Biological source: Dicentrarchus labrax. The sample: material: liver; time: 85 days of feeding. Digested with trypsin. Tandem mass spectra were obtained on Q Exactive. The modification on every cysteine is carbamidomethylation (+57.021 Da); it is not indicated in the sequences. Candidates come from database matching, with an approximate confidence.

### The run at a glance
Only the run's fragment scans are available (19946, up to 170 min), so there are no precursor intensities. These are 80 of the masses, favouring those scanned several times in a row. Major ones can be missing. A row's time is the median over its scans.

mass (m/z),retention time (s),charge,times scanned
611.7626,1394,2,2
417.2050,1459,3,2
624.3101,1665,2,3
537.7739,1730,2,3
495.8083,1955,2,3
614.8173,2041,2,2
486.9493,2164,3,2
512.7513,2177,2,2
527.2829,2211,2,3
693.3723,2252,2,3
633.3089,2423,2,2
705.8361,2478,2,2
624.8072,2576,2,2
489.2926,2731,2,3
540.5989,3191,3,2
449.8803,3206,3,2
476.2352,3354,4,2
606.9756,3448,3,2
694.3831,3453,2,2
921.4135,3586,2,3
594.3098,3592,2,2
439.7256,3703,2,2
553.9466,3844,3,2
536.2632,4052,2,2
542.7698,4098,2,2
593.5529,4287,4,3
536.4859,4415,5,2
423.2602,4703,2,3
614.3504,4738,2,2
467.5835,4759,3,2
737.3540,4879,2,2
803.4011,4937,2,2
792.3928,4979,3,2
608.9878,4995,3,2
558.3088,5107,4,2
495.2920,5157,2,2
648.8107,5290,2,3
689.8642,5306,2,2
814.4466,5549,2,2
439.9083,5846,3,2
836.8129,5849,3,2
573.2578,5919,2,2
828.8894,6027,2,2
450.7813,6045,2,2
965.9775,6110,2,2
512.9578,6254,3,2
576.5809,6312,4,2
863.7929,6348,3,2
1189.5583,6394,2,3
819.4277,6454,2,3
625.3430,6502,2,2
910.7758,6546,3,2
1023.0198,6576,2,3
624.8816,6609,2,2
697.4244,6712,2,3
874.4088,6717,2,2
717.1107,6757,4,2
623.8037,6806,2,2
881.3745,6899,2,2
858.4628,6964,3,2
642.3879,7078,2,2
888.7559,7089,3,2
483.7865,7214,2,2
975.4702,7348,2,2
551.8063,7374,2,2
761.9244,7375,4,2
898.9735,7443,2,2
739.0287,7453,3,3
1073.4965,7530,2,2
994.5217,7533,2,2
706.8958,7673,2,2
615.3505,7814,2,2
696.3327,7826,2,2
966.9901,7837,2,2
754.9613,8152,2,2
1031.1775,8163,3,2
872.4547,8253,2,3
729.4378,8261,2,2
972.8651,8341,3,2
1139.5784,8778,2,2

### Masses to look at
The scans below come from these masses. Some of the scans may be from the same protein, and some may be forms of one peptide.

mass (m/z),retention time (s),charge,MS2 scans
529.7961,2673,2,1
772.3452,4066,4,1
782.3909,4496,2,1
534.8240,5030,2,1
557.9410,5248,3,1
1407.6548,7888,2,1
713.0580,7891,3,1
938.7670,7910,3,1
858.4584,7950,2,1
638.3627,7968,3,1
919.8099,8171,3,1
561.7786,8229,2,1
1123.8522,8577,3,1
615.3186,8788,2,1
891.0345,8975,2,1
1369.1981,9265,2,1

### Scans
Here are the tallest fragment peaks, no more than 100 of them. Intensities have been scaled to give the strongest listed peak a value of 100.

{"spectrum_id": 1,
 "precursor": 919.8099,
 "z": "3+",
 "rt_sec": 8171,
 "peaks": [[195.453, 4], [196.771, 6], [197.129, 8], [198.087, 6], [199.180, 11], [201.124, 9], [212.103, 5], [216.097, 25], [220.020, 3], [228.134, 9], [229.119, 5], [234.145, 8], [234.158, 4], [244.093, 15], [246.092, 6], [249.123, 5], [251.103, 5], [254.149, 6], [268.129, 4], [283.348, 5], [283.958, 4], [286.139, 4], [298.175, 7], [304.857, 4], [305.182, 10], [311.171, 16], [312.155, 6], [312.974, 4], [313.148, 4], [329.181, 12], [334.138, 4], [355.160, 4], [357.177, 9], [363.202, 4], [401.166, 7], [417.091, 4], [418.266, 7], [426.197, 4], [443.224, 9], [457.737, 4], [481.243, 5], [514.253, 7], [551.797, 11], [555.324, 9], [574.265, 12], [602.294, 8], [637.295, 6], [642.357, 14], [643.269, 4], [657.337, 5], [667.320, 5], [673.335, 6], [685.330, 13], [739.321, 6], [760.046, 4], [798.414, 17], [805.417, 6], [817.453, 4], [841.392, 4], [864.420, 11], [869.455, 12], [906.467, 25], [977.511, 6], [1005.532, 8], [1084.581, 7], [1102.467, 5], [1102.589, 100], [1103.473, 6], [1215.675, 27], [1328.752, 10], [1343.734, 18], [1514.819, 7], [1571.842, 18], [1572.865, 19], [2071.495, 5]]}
Matches: {"NTLNMVDDLGLGGEILPVTYSHIASK": "high"}
Protein: Protoporphyrinogen oxidase (ppox, A0A8P4FZH9)
Identified fragments: 1102.589 (y(10)+); 1215.675 (y(11)+); 906.467 (y(8)+); 216.097 (b(2)+); 1571.842 (y(15)+); 311.171 (b(3)-H2O+); 244.093 (GGE internal); 642.357 (y(6)+); 685.330 (PVTYSH internal); 329.181 (b(3)+); 574.265 (b(5)+); 551.797 (y(10)++); 1328.752 (y(12)+); 305.182 (y(3)+); 555.324 (y(5)+); 228.134 (LN internal); 443.224 (b(4)+); 357.177 (LGGE internal); 201.124 (y(4)-NH3++); 1005.532 (y(9)+); 234.145 (y(2)+); 197.129 (PV internal); 1514.819 (y(14)+); 418.266 (y(4)+); 401.166 (DDLG internal); 1084.581 (y(10)-H2O+); 298.175 (PVT internal); 805.417 (y(7)+); 312.155 (b(3)-NH3+); 198.087 (b(2)-H2O+); 246.092 (NM internal); 673.335 (b(6)+); 229.119 (DL internal); 251.103 (YS internal); 426.197 (b(4)-NH3+); 286.139 (DLG internal)

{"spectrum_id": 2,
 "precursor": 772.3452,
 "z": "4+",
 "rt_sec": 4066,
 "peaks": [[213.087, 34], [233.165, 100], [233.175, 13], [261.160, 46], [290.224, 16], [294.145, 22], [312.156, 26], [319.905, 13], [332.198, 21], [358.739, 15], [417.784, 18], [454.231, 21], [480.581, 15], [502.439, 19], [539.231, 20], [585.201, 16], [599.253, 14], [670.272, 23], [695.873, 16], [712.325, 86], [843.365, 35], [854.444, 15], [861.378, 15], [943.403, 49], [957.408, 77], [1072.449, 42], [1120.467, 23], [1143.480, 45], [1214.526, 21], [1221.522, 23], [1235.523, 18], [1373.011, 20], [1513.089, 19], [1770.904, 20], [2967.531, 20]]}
Matches: {"FIAVN(+0.98)GATAHPHYDPDGTTYNMGNSYGSK": "fairly high"}
Protein: Carotenoid-cleaving dioxygenase, mitochondrial (A0A8C4GE29)
Identified fragments: 233.165 (a(2)+); 712.325 (y(7)+); 957.408 (y(9)+); 261.160 (b(2)+); 843.365 (y(8)+); 213.087 (DP internal); 1221.522 (y(11)+); 1120.467 (y(10)+); 332.198 (b(3)+); 454.231 (y(4)+)

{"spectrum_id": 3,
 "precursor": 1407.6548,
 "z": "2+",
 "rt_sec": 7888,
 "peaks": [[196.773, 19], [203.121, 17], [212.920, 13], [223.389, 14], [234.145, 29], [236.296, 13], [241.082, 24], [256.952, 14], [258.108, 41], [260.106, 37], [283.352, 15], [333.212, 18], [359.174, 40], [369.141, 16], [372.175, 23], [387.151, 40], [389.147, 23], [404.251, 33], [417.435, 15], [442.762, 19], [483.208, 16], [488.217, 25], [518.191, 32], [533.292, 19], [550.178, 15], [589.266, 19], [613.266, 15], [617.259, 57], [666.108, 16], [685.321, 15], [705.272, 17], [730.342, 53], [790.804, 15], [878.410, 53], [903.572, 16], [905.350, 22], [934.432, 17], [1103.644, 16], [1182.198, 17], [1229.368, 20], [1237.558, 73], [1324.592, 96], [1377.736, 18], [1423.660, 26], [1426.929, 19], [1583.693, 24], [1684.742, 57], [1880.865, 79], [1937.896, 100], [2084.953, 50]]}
Matches: {"VMQEEIFGPVTCVSPFDTEDEAVSK": "fairly high"}
Protein: 2-aminomuconic semialdehyde dehydrogenase (aldh8a1, A0A8C4E694)
Identified fragments: 1937.896 (y(18)+); 1324.592 (y(12)+); 1880.865 (y(17)+); 1237.558 (y(11)+); 1684.742 (y(15)+); 617.259 (b(5)+); 730.342 (b(6)+); 878.410 (y(8)+); 2084.953 (y(19)+); 258.108 (QE internal); 387.151 (QEE internal); 359.174 (b(3)+); 260.106 (MQ internal); 404.251 (y(4)+); 518.191 (MQEE internal); 234.145 (y(2)+); 1423.660 (y(13)+); 488.217 (b(4)+); 1583.693 (y(14)+); 372.175 (EEI internal); 389.147 (MQE internal); 533.292 (y(5)+); 589.266 (a(5)+); 333.212 (y(3)+); 203.121 (a(2)+); 934.432 (b(8)+); 705.272 (PFDTED internal); 369.141 (QEE-H2O internal)

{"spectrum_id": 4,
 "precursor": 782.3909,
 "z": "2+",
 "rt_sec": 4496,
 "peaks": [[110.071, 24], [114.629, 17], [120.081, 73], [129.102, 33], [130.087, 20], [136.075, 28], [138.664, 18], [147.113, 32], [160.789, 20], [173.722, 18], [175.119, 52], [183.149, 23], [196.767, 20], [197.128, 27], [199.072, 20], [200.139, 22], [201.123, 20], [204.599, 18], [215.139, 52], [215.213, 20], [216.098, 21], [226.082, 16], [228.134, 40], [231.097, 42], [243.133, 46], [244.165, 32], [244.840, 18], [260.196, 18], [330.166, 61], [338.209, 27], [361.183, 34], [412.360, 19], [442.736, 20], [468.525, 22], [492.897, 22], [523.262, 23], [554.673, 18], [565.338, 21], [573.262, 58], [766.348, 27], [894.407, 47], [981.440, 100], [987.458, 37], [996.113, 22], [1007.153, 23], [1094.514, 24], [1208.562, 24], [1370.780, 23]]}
Matches: {"ELLNLSQQDYANR": "high"}
Protein: VPS35 endosomal protein-sorting factor-like (vps35l, A0A8C4HFX5)
Identified fragments: 981.440 (y(8)+); 175.119 (y(1)+); 215.139 (a(2)+); 894.407 (y(7)+); 243.133 (b(2)+); 136.075 (Y immonium); 766.348 (y(6)+); 338.209 (b(3)-H2O+); 1094.514 (y(9)+); 1208.562 (y(10)+); 523.262 (y(4)+); 565.338 (b(5)-H2O+)

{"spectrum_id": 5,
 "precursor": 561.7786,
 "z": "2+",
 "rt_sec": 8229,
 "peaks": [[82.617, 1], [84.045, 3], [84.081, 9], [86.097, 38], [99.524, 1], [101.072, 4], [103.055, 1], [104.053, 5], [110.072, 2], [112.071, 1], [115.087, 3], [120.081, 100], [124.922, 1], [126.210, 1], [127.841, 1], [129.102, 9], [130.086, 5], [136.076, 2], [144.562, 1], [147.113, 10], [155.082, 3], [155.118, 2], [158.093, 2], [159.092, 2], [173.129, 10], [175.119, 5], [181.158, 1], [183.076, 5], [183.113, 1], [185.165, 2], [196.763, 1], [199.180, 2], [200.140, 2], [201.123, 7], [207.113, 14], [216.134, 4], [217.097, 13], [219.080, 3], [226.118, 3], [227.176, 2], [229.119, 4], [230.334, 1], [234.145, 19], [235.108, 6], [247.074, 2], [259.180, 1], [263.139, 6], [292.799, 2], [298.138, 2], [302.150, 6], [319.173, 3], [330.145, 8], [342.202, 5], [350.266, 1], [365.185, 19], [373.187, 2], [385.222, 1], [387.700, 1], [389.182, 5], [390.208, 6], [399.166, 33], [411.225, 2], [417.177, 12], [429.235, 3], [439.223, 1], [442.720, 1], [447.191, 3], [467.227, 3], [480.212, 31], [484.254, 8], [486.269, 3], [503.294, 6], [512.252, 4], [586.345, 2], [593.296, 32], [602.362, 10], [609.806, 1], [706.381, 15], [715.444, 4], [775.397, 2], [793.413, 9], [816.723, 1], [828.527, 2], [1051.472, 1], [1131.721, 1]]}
Matches: {"(-17.03)-QAFSLIDMSK": "high"}
Protein: Formimidoyltransferase-cyclodeaminase (ftcd, A0A8C4H032)
Identified fragments: 120.081 (F immonium); 86.097 (L/I immonium); 399.166 (b(4)-H2O+); 593.296 (y(5)+); 480.212 (y(4)+); 234.145 (y(2)+); 365.185 (y(3)+); 706.381 (y(6)+); 207.113 (FS-CO internal); 217.097 (FS-H2O internal); 417.177 (b(4)+); 173.129 (SL-CO internal); 147.113 (y(1)+); 793.413 (y(7)+); 84.081 (K-NH3 immonium); 129.102 (y(1)-H2O+); 330.145 (b(3)+); 201.123 (SL internal); 235.108 (FS internal); 302.150 (a(3)+); 389.182 (a(4)+); 183.076 (b(2)+); 342.202 (LID internal); 130.086 (y(1)-NH3+); 104.053 (M immonium); 229.119 (ID internal); 216.134 (y(2)-H2O+); 512.252 (b(5)-H2O+); 101.072 (Q immonium); 447.191 (IDMS internal); 84.045 (a(1)+); 219.080 (MS internal); 155.082 (a(2)+); 429.235 (SLID internal); 247.074 (DM internal); 199.180 (LI-CO internal); 227.176 (LI internal); 775.397 (y(7)-H2O+); 183.113 (SL-H2O internal)

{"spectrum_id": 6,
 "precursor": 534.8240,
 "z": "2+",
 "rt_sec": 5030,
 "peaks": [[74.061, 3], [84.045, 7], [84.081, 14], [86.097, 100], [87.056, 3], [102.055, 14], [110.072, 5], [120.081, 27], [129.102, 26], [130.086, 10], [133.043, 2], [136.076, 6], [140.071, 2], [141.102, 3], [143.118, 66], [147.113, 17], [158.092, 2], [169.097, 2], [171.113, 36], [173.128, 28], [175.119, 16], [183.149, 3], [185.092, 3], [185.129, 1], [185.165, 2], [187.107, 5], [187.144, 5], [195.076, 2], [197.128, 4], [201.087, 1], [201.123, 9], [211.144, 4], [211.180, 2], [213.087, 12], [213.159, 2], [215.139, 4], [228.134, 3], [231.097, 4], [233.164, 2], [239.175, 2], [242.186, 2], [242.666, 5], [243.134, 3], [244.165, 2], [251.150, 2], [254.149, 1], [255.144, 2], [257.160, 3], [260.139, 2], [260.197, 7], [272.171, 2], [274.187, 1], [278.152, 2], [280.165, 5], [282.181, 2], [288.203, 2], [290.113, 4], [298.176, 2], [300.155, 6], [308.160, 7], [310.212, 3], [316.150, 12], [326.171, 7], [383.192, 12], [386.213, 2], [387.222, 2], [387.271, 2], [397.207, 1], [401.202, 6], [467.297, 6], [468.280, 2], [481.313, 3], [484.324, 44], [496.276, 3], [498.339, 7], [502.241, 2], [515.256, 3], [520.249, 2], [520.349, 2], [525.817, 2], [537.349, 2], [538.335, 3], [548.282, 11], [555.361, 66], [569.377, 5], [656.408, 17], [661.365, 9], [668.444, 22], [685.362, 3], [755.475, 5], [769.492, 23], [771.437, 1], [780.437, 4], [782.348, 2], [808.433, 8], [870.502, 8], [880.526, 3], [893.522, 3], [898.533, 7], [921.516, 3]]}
Matches: {"GLETIAPLVR": "high"}
Protein: Carotenoid-cleaving dioxygenase, mitochondrial (A0A8C4GE29)
Identified fragments: 86.097 (L/I immonium); 555.361 (y(5)+); 143.118 (a(2)+); 484.324 (y(4)+); 171.113 (b(2)+); 769.492 (y(7)+); 668.444 (y(6)+); 175.119 (y(1)+); 102.055 (E immonium); 213.087 (ET-H2O internal); 383.192 (b(4)-H2O+); 84.045 (E-H2O immonium); 898.533 (y(8)+); 467.297 (y(4)-NH3+); 401.202 (b(4)+); 300.155 (b(3)+); 187.144 (TI-CO internal); 211.144 (PL internal); 231.097 (ET internal); 215.139 (TI internal); 197.128 (TI-H2O internal); 880.526 (y(8)-H2O+); 74.061 (T immonium); 183.149 (PL-CO internal); 257.160 (y(2)-NH3+); 141.102 (AP-CO internal); 496.276 (b(5)-H2O+); 243.134 (LE internal); 538.335 (y(5)-NH3+); 310.212 (PLV internal); 185.165 (LV-CO internal); 525.817 (p-H2O++); 169.097 (AP internal); 282.181 (IAP internal); 387.271 (y(3)+); 213.159 (LV internal); 158.092 (y(1)-NH3+); 185.129 (IA internal); 274.187 (y(2)+)

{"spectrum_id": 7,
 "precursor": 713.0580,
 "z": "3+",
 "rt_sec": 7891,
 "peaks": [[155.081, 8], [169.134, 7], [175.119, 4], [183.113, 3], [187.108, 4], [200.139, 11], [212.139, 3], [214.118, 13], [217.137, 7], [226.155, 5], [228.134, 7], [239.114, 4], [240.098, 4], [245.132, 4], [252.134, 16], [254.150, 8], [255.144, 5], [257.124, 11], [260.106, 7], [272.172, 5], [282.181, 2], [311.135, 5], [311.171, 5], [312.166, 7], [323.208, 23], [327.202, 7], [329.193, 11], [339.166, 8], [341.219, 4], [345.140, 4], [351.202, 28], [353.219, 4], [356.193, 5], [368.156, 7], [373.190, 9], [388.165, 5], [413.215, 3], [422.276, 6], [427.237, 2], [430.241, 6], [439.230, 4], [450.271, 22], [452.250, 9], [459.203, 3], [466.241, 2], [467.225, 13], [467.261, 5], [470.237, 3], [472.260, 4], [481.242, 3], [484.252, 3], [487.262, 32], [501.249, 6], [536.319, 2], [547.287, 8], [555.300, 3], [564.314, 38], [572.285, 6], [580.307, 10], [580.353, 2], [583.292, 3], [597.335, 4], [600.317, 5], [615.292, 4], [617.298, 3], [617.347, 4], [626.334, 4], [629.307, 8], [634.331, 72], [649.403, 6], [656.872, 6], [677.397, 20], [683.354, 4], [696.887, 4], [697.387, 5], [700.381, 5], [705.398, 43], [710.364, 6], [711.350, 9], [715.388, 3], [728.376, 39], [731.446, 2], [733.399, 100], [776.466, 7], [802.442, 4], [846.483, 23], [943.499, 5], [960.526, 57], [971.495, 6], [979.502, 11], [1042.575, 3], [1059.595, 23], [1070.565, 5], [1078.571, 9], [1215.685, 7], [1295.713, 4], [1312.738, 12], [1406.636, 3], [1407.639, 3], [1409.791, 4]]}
Matches: {"LMQQAGVPPGVVNIVFGTGPR": "high"}
Protein: 2-aminomuconic semialdehyde dehydrogenase (aldh8a1, A0A8C4E694)
Identified fragments: 733.399 (y(7)+); 634.331 (y(6)+); 960.526 (y(9)+); 705.398 (y(14)++); 728.376 (b(7)+); 564.314 (PPGVVN internal); 487.262 (y(5)+); 351.202 (GVPP internal); 1059.595 (y(10)+); 846.483 (y(8)+); 450.271 (PPGVV internal); 252.134 (PPG internal); 214.118 (VN internal); 1312.738 (y(13)+); 257.124 (QQ internal); 200.139 (NI-CO internal); 979.502 (b(10)+); 329.193 (y(3)+); 711.350 (b(7)-NH3+); 1078.571 (b(11)+); 373.190 (b(3)+); 155.081 (PG internal); 254.150 (GVP internal); 629.307 (b(6)+); 260.106 (MQ internal); 1215.685 (y(12)+); 217.137 (a(2)+); 312.166 (y(3)-NH3+); 327.202 (VNI internal); 228.134 (NI internal); 430.241 (y(4)+); 710.364 (b(7)-H2O+); 501.249 (b(4)+); 656.872 (y(13)++); 572.285 (b(5)+); 388.165 (MQQ internal); 255.144 (y(2)-NH3+); 272.172 (y(2)+); 700.381 (a(7)+); 356.193 (QAGV internal); 467.261 (PGVVN internal); 943.499 (y(9)-NH3+); 697.387 (y(14)-NH3++ isotope); 245.132 (b(2)+); 1295.713 (y(13)-NH3+); 696.887 (y(14)-NH3++); 175.119 (y(1)+); 353.219 (PGVV internal); 1409.791 (y(14)+); 413.215 (y(4)-NH3+); 470.237 (y(5)-NH3+); 1042.575 (y(10)-NH3+); 617.298 (y(6)-NH3+); 715.388 (y(7)-H2O+); 459.203 (MQQA internal)

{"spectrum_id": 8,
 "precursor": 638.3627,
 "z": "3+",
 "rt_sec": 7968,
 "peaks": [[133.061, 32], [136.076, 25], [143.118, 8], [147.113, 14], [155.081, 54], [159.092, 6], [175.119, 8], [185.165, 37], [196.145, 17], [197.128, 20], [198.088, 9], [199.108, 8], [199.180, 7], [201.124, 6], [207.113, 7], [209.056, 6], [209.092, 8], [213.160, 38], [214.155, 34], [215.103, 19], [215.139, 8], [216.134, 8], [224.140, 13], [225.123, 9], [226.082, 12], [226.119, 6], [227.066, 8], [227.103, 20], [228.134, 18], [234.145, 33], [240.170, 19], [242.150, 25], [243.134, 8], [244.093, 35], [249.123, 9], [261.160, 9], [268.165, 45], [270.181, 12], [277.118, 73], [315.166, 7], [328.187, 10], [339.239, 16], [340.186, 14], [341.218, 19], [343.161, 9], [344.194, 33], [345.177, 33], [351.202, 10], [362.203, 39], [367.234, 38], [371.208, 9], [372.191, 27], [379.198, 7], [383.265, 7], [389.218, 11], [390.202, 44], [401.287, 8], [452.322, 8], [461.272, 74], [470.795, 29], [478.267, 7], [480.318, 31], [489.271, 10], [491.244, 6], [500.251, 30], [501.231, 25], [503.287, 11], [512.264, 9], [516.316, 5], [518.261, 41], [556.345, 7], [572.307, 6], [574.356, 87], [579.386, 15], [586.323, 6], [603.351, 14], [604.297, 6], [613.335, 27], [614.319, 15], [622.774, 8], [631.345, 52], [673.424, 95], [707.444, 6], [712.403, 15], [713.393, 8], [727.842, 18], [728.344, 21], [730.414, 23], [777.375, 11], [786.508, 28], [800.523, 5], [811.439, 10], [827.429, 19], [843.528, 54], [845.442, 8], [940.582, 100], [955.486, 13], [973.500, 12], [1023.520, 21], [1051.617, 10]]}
Matches: {"QIFELVDQPGLVLVQSK": "high"}
Protein: PurE domain-containing protein (paics, A0A8C4F1X2)
Identified fragments: 940.582 (y(9)+); 673.424 (y(6)+); 574.356 (y(5)+); 461.272 (y(4)+); 277.118 (FE internal); 843.528 (y(8)+); 155.081 (PG internal); 631.345 (b(5)+); 268.165 (PGL internal); 390.202 (IFE internal); 518.261 (b(4)+); 362.203 (y(3)+); 213.160 (LV internal); 367.234 (PGLV internal); 185.165 (LV-CO internal); 244.093 (DQ internal); 214.155 (a(2)+); 234.145 (y(2)+); 345.177 (y(3)-NH3+); 344.194 (y(3)-H2O+); 480.318 (PGLVL internal); 500.251 (b(4)-H2O+); 470.795 (y(9)++); 786.508 (y(7)+); 613.335 (b(5)-H2O+); 372.191 (b(3)-NH3+); 501.231 (b(4)-NH3+); 242.150 (b(2)+); 730.414 (b(6)+); 827.429 (b(7)-H2O+); 215.103 (VD internal); 341.218 (LVQ internal); 228.134 (VQ internal); 712.403 (b(6)-H2O+); 579.386 (PGLVLV internal); 614.319 (b(5)-NH3+); 603.351 (a(5)+); 147.113 (y(1)+); 224.140 (b(2)-H2O+); 955.486 (b(8)-H2O+); 973.500 (b(8)+); 270.181 (GLV internal); 503.287 (IFEL internal); 389.218 (b(3)+); 1051.617 (y(10)-NH3+); 328.187 (LVD internal); 489.271 (FELV internal); 225.123 (b(2)-NH3+); 249.123 (FE-CO internal); 343.161 (VDQ internal); 261.160 (IF internal); 371.208 (b(3)-H2O+); 845.442 (b(7)+); 216.134 (y(2)-H2O+); 215.139 (EL-CO internal); 713.393 (b(6)-NH3+); 243.134 (EL internal); 383.265 (GLVL internal); 315.166 (VQS internal); 556.345 (y(5)-H2O+); 226.119 (QP internal)

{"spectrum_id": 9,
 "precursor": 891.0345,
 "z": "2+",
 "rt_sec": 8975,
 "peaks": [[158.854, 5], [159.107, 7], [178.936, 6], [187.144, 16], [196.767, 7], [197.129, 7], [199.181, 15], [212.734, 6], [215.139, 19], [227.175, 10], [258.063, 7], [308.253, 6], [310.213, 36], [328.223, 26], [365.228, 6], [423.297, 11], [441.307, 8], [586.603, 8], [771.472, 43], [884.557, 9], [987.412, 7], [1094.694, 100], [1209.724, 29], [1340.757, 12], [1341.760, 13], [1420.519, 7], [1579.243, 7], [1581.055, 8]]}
Matches: {"LLTLMDPLLPLSVLSR": "fairly high"}
Protein: Hormone-sensitive lipase (lipeb, A0A8C4D9P2)
Identified fragments: 1094.694 (y(10)+); 771.472 (y(7)+); 310.213 (b(3)-H2O+); 1209.724 (y(11)+); 328.223 (b(3)+); 215.139 (LT internal); 187.144 (LT-CO internal); 199.181 (a(2)+); 1341.760 (y(12)+ isotope); 1340.757 (y(12)+); 423.297 (b(4)-H2O+); 227.175 (b(2)+); 884.557 (y(8)+); 441.307 (b(4)+); 197.129 (LT-H2O internal)

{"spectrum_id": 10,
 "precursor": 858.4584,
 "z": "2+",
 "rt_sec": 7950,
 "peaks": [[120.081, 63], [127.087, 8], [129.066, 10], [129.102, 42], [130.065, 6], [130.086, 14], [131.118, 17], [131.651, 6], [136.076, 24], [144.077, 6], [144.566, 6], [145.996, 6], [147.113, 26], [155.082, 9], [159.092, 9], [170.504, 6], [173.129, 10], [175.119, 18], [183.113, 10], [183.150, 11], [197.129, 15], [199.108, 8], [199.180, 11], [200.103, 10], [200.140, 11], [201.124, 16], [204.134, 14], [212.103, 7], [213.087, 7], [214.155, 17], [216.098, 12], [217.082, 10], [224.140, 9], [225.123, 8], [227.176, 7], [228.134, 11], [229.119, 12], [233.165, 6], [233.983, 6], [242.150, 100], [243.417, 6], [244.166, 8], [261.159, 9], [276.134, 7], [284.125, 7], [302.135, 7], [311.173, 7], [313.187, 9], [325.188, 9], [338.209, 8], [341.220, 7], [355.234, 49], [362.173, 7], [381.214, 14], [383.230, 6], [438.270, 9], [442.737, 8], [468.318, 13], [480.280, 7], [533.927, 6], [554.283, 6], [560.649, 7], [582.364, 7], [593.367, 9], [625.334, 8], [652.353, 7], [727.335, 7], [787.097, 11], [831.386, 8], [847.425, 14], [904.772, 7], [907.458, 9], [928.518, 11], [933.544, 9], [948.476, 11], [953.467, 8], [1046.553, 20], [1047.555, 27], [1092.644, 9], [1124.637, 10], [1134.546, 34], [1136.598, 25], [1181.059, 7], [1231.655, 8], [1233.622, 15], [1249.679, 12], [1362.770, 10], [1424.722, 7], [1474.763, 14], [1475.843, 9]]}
Matches: {"LQAGLVWTNCWLVR": "high"}
Protein: 2-aminomuconic semialdehyde dehydrogenase (aldh8a1, A0A8C4E694)
Identified fragments: 242.150 (b(2)+); 1134.546 (y(8)+); 175.119 (y(1)+); 214.155 (a(2)+); 1233.622 (y(9)+); 847.425 (y(6)+); 1474.763 (y(12)+); 948.476 (y(7)+); 159.092 (W immonium); 224.140 (b(2)-H2O+); 313.187 (b(3)+); 225.123 (b(2)-NH3+); 582.364 (b(6)+); 341.220 (AGLV internal); 1424.722 (b(12)-H2O+)

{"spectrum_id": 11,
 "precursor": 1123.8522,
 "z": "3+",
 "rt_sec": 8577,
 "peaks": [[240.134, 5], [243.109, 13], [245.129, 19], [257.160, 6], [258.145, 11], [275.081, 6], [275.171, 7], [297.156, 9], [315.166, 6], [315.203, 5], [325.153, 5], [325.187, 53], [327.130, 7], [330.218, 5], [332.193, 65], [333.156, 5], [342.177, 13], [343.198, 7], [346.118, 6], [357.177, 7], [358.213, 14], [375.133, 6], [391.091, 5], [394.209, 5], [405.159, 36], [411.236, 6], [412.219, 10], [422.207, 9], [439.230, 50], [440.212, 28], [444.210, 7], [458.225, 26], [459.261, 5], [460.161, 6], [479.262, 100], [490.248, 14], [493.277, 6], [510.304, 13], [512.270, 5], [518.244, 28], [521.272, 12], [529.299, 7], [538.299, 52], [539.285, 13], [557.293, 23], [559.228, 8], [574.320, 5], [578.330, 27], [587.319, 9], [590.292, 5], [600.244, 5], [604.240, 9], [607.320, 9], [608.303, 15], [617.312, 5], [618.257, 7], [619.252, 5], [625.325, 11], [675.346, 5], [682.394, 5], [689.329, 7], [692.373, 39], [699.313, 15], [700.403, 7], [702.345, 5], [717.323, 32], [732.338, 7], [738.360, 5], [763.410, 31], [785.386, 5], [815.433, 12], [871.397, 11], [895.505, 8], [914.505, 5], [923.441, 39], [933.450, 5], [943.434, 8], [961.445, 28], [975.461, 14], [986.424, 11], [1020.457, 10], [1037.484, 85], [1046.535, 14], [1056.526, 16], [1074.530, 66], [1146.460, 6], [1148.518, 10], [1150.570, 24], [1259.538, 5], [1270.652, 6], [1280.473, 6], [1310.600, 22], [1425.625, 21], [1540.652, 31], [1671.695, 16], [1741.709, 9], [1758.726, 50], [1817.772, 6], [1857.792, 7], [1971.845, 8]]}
Matches: {"TGALDVCPFIPVQNVSMDDCINCANVFGQK": "high"}
Protein: Formimidoyltransferase-cyclodeaminase (ftcd, A0A8C4H032)
Identified fragments: 479.262 (y(4)+); 1037.484 (y(9)+); 1074.530 (b(10)+); 332.193 (y(3)+); 325.187 (b(4)-H2O+); 538.299 (PVQNV internal); 1758.726 (y(15)+); 439.230 (PVQN internal); 692.373 (y(6)+); 923.441 (y(8)+); 405.159 (CPF internal); 717.323 (b(7)+); 763.410 (y(7)+); 1540.652 (y(13)+); 518.244 (CPFI internal); 961.445 (b(9)+); 440.212 (b(5)-H2O+); 578.330 (y(5)+); 458.225 (b(5)+); 1150.570 (y(10)+); 557.293 (b(6)+); 1310.600 (y(11)+); 1425.625 (y(12)+); 245.129 (PF internal); 1056.526 (b(10)-H2O+); 1671.695 (y(14)+); 699.313 (b(7)-H2O+); 358.213 (PFI internal); 1046.535 (a(10)+); 539.285 (b(6)-H2O+); 342.177 (VQN internal); 243.109 (QN internal); 986.424 (y(17)++); 258.145 (y(2)-NH3+); 1020.457 (y(9)-NH3+); 1148.518 (y(20)++); 1741.709 (y(15)-NH3+); 943.434 (b(9)-H2O+); 1971.845 (y(17)+); 275.171 (y(2)+); 529.299 (a(6)+); 689.329 (a(7)+); 357.177 (GALD internal); 1857.792 (y(16)+); 343.198 (b(4)+); 375.133 (DVC internal); 346.118 (NCA internal); 460.161 (NCAN internal); 257.160 (y(2)-H2O+); 1270.652 (b(12)+); 275.081 (NC internal); 315.166 (y(3)-NH3+); 333.156 (FGQ internal); 675.346 (y(6)-NH3+); 240.134 (y(4)++); 391.091 (DDC internal); 315.203 (a(4)+); 933.450 (a(9)+); 682.394 (PFIPVQ internal)

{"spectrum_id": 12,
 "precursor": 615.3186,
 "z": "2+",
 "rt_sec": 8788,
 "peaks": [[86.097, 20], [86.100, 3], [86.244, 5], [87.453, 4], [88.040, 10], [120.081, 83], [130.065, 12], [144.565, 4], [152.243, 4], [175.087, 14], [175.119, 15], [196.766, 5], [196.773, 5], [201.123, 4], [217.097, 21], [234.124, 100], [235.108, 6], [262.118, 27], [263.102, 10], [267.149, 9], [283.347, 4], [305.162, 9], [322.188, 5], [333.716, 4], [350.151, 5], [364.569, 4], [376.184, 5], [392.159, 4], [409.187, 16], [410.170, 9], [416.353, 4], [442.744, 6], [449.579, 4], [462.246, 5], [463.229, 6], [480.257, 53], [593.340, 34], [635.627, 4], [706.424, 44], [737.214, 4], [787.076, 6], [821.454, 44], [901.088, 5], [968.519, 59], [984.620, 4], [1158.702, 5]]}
Matches: {"NFFDLLGTFR": "high"}
Protein: VPS35 endosomal protein-sorting factor-like (vps35l, A0A8C4HFX5)
Identified fragments: 234.124 (a(2)+); 120.081 (F immonium); 968.519 (y(8)+); 480.257 (y(4)+); 821.454 (y(7)+); 706.424 (y(6)+); 593.340 (y(5)+); 262.118 (b(2)+); 86.097 (L/I immonium); 409.187 (b(3)+); 175.119 (y(1)+); 263.102 (FD internal); 88.040 (D immonium); 410.170 (FFD internal); 305.162 (y(2)-NH3+); 235.108 (FD-CO internal); 463.229 (y(4)-NH3+); 376.184 (FDL internal); 322.188 (y(2)+); 462.246 (y(4)-H2O+); 392.159 (b(3)-NH3+)

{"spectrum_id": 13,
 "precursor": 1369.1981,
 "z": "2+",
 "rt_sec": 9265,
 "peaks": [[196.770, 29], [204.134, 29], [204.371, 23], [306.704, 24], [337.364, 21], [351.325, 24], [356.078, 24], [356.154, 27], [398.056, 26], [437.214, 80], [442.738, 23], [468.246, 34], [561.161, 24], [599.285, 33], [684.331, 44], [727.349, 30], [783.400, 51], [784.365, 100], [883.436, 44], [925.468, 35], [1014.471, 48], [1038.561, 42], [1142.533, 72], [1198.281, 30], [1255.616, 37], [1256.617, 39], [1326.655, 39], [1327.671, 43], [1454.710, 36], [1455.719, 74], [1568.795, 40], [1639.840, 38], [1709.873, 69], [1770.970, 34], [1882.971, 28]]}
Matches: {"TAAPGGGSVSAAVAALGAALGAMVGQMTYGK picked at isotope +2": "fairly high"}
Protein: Formimidoyltransferase-cyclodeaminase (ftcd, A0A8C4H032)
Identified fragments: 784.365 (y(7)+); 437.214 (b(6)-H2O+); 1455.719 (y(15)+ isotope); 1142.533 (y(11)+); 1709.873 (y(18)+); 1014.471 (y(9)+); 883.436 (y(8)+); 1256.617 (y(12)+ isotope); 1326.655 (y(13)+); 1255.616 (y(12)+); 1454.710 (y(15)+); 468.246 (y(4)+); 727.349 (y(6)+); 204.134 (y(2)+); 356.154 (PGGGS internal)

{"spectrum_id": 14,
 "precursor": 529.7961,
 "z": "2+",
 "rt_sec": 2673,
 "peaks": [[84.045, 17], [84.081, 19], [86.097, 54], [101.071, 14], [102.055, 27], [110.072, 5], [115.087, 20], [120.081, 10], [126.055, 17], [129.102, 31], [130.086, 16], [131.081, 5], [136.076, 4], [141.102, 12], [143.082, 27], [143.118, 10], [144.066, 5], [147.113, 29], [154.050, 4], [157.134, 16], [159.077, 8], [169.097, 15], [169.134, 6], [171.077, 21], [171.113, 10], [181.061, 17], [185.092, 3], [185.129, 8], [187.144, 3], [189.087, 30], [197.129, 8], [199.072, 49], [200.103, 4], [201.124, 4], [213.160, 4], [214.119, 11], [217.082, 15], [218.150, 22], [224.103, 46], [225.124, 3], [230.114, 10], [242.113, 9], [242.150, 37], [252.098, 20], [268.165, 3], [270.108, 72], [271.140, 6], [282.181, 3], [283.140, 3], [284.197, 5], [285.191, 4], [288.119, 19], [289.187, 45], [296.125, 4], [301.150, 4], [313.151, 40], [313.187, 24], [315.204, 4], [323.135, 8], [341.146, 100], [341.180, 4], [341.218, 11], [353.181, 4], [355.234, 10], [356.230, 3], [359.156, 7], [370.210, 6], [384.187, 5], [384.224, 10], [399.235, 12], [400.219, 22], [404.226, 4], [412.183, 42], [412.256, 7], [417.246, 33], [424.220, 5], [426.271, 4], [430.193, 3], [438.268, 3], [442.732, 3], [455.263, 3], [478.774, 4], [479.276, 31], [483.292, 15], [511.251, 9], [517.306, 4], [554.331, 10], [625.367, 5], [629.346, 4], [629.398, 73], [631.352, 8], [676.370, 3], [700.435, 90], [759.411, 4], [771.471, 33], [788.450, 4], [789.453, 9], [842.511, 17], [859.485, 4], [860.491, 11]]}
Matches: {"ESAAAVLQAAK": "high"}
Protein: Formimidoyltransferase-cyclodeaminase (ftcd, A0A8C4H032)
Identified fragments: 341.146 (b(4)-H2O+); 700.435 (y(7)+); 629.398 (y(6)+); 270.108 (b(3)-H2O+); 86.097 (L/I immonium); 199.072 (b(2)-H2O+); 289.187 (y(3)+); 412.183 (b(5)-H2O+); 242.150 (LQ internal); 771.471 (y(8)+); 417.246 (y(4)+); 129.102 (y(1)-H2O+); 189.087 (a(2)+); 147.113 (y(1)+); 143.082 (AA internal); 102.055 (a(1)+); 313.187 (LQA internal); 400.219 (y(4)-NH3+); 218.150 (y(2)+); 115.087 (AA-CO internal); 288.119 (b(3)+); 84.081 (K-NH3 immonium); 84.045 (E-H2O immonium); 842.511 (y(9)+); 130.086 (y(1)-NH3+); 217.082 (b(2)+); 101.071 (Q immonium); 399.235 (y(4)-H2O+); 341.218 (VLQ internal); 214.119 (AAA internal); 171.113 (AV internal); 230.114 (SAA internal); 143.118 (AV-CO internal); 384.224 (LQAA internal); 355.234 (AAVL internal); 511.251 (b(6)-H2O+); 159.077 (SA internal); 412.256 (AVLQ internal); 359.156 (b(4)+); 271.140 (QAA internal); 284.197 (AVL internal); 131.081 (SA-CO internal); 200.103 (QA internal); 213.160 (VL internal); 301.150 (SAAA internal); 315.204 (y(6)++); 201.124 (y(2)-NH3+); 430.193 (b(5)+)

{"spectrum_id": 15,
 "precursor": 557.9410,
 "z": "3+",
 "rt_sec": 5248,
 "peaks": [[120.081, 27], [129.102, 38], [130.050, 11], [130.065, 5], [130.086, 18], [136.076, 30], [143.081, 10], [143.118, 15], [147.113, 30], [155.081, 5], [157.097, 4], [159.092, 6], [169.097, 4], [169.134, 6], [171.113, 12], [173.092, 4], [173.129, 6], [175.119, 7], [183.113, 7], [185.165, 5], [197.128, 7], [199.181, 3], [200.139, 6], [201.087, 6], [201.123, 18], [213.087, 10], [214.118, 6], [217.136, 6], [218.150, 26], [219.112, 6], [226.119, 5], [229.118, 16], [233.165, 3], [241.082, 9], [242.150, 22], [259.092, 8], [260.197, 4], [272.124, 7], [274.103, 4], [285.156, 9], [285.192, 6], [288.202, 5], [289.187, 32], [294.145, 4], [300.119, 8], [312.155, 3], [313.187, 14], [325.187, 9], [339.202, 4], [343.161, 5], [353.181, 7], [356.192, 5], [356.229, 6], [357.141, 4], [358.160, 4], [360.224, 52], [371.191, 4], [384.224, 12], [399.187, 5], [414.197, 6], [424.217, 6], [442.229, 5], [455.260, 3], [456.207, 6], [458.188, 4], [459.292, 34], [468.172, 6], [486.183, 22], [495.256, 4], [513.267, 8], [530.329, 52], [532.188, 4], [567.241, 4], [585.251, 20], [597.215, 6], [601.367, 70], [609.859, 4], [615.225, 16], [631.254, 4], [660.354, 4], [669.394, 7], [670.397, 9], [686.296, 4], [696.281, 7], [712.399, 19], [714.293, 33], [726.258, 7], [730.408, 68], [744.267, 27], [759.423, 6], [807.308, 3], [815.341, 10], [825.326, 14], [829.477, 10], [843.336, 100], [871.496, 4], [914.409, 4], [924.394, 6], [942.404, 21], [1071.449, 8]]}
Matches: {"VPDSGEEEVEAAVAAAK": "fairly high"}
Protein: 2-aminomuconic semialdehyde dehydrogenase (aldh8a1, A0A8C4E694)
Identified fragments: 843.336 (b(8)+); 601.367 (y(7)+); 730.408 (y(8)+); 530.329 (y(6)+); 360.224 (y(4)+); 129.102 (y(1)-H2O+); 459.292 (y(5)+); 714.293 (b(7)+); 289.187 (y(3)+); 147.113 (y(1)+); 218.150 (y(2)+); 242.150 (AAV internal); 486.183 (PDSGE internal); 942.404 (b(9)+); 585.251 (b(6)+); 712.399 (y(8)-H2O+); 201.123 (y(2)-NH3+); 130.086 (y(1)-NH3+); 229.118 (EV internal); 615.225 (PDSGEE internal); 143.118 (AV-CO internal); 313.187 (AAVA internal); 825.326 (b(8)-H2O+); 171.113 (AV internal); 213.087 (PD internal); 829.477 (y(9)+); 143.081 (AA internal); 815.341 (a(8)+); 241.082 (EE-H2O internal); 300.119 (PDS internal); 259.092 (EE internal); 1071.449 (b(10)+); 696.281 (b(7)-H2O+); 272.124 (EAA internal); 197.128 (b(2)+); 456.207 (b(5)+); 169.134 (a(2)+); 200.139 (y(2)-H2O+); 201.087 (EA internal); 214.118 (AAA internal); 924.394 (b(9)-H2O+); 399.187 (b(4)+); 686.296 (a(7)+); 371.191 (a(4)+); 274.103 (SGE internal); 173.092 (EA-CO internal); 294.145 (b(3)-H2O+); 914.409 (a(9)+); 357.141 (PDSG internal); 358.160 (EEV internal); 567.241 (b(6)-H2O+); 312.155 (b(3)+)

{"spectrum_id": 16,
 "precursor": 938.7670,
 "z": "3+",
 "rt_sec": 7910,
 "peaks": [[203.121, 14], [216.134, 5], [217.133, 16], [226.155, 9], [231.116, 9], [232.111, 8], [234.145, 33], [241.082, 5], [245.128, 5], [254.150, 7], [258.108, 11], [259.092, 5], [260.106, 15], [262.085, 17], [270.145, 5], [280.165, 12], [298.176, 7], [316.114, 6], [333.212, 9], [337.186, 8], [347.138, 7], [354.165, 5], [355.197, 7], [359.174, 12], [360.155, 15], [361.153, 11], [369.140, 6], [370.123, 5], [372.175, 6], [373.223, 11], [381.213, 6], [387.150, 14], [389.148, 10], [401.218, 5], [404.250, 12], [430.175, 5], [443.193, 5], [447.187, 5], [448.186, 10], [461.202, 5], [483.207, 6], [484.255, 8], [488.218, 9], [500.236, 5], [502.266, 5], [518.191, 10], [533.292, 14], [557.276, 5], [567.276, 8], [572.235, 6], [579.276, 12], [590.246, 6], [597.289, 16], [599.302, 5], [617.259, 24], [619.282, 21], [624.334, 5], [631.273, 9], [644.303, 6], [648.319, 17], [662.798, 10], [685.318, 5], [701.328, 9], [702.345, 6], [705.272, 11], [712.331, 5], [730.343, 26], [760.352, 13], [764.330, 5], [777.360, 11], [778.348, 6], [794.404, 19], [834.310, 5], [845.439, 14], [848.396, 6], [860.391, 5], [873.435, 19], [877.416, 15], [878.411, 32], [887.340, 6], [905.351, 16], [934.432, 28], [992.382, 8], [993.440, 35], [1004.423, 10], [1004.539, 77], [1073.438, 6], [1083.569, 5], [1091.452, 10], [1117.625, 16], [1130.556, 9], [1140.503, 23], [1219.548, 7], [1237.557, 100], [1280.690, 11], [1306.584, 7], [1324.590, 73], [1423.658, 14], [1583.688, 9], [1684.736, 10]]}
Same neutral mass as scan 3, at another charge and at about the same time. Shared peaks include scan 3's y(4)+, y(5)+, y(8)+, y(11)+, y(12)+, y(13)+, y(14)+ and y(15)+.
Matches: {"VMQEEIFGPVTCVSPFDTEDEAVSK": "high"}
Protein: 2-aminomuconic semialdehyde dehydrogenase (aldh8a1, A0A8C4E694)
Identified fragments: 1237.557 (y(11)+); 1324.590 (y(12)+); 993.440 (y(9)+); 234.145 (y(2)+); 878.411 (y(8)+); 934.432 (b(8)+); 730.343 (b(6)+); 617.259 (b(5)+); 1140.503 (y(10)+); 619.282 (y(11)++); 262.085 (TC internal); 648.319 (y(6)+); 217.133 (PF-CO internal); 877.416 (b(7)+); 260.106 (MQ internal); 360.155 (PFD internal); 533.292 (y(5)+); 203.121 (a(2)+); 1423.658 (y(13)+); 387.150 (QEE internal); 280.165 (PVT-H2O internal); 359.174 (b(3)+); 404.250 (y(4)+); 705.272 (PFDTED internal); 258.108 (QE internal); 777.360 (y(7)+); 361.153 (VTC internal); 389.148 (MQE internal); 662.798 (y(12)++); 518.191 (MQEE internal); 1684.736 (y(15)+); 448.186 (TCVS internal); 488.218 (b(4)+); 1130.556 (b(10)+); 333.212 (y(3)+); 231.116 (b(2)+); 1583.688 (y(14)+); 232.111 (MQ-CO internal); 298.176 (PVT internal); 347.138 (CVS internal); 355.197 (GPVT internal); 254.150 (GPV internal); 1219.548 (y(11)-H2O+); 1306.584 (y(12)-H2O+); 590.246 (PFDTE internal); 372.175 (EEI internal); 702.345 (a(6)+); 369.140 (QEE-H2O internal); 644.303 (PVTCVS internal); 316.114 (DEA internal); 401.218 (FGPV internal); 259.092 (EE internal); 216.134 (y(2)-H2O+); 241.082 (EE-H2O internal); 461.202 (PFDT internal); 245.128 (PF internal); 447.187 (SPFD internal); 500.236 (QEEI internal); 354.165 (EEI-H2O internal); 557.276 (PVTCV internal); 860.391 (b(7)-NH3+); 712.331 (y(13)++)

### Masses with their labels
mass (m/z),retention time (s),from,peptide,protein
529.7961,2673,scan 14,ESAAAVLQAAK,ftcd
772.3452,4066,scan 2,FIAVN(+0.98)GATAHPHYDPDGTTYNMGNSYGSK,"Carotenoid-cleaving dioxygenase, mitochondrial (A0A8C4GE29)"
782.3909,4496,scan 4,ELLNLSQQDYANR,vps35l
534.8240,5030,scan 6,GLETIAPLVR,"Carotenoid-cleaving dioxygenase, mitochondrial (A0A8C4GE29)"
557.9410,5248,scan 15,VPDSGEEEVEAAVAAAK,aldh8a1
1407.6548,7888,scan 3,VMQEEIFGPVTCVSPFDTEDEAVSK,aldh8a1
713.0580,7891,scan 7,LMQQAGVPPGVVNIVFGTGPR,aldh8a1
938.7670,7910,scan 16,VMQEEIFGPVTCVSPFDTEDEAVSK,aldh8a1
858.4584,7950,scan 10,LQAGLVWTNCWLVR,aldh8a1
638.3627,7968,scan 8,QIFELVDQPGLVLVQSK,paics
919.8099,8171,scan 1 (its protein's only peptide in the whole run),NTLNMVDDLGLGGEILPVTYSHIASK,ppox (rests on one peptide)
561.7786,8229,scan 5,(-17.03)-QAFSLIDMSK,ftcd
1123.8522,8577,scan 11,TGALDVCPFIPVQNVSMDDCINCANVFGQK,ftcd
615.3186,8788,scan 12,NFFDLLGTFR,vps35l
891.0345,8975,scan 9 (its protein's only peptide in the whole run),LLTLMDPLLPLSVLSR,lipeb (rests on one peptide)
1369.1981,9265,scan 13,TAAPGGGSVSAAVAALGAALGAMVGQMTYGK picked at isotope +2,ftcd

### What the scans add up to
- Scans 2 and 6: 2 peptides of Carotenoid-cleaving dioxygenase, mitochondrial (A0A8C4GE29). These scans cover residues 58-67 and 221-249 of its 584 residues.
- Scans 3, 7, 10, 15 and 16: 4 peptides of 2-aminomuconic semialdehyde dehydrogenase (aldh8a1, A0A8C4E694). These scans cover residues 38-54, 192-212, 386-410 and 437-450 of its 486 residues.
- Scans 4 and 12: 2 peptides of VPS35 endosomal protein-sorting factor-like (vps35l, A0A8C4HFX5). These scans cover residues 237-249 and 418-427 of its 1037 residues.
- Scans 5, 11, 13 and 14: 4 peptides of Formimidoyltransferase-cyclodeaminase (ftcd, A0A8C4H032). These scans cover residues 74-83, 91-120, 356-386 and 532-542 of its 545 residues.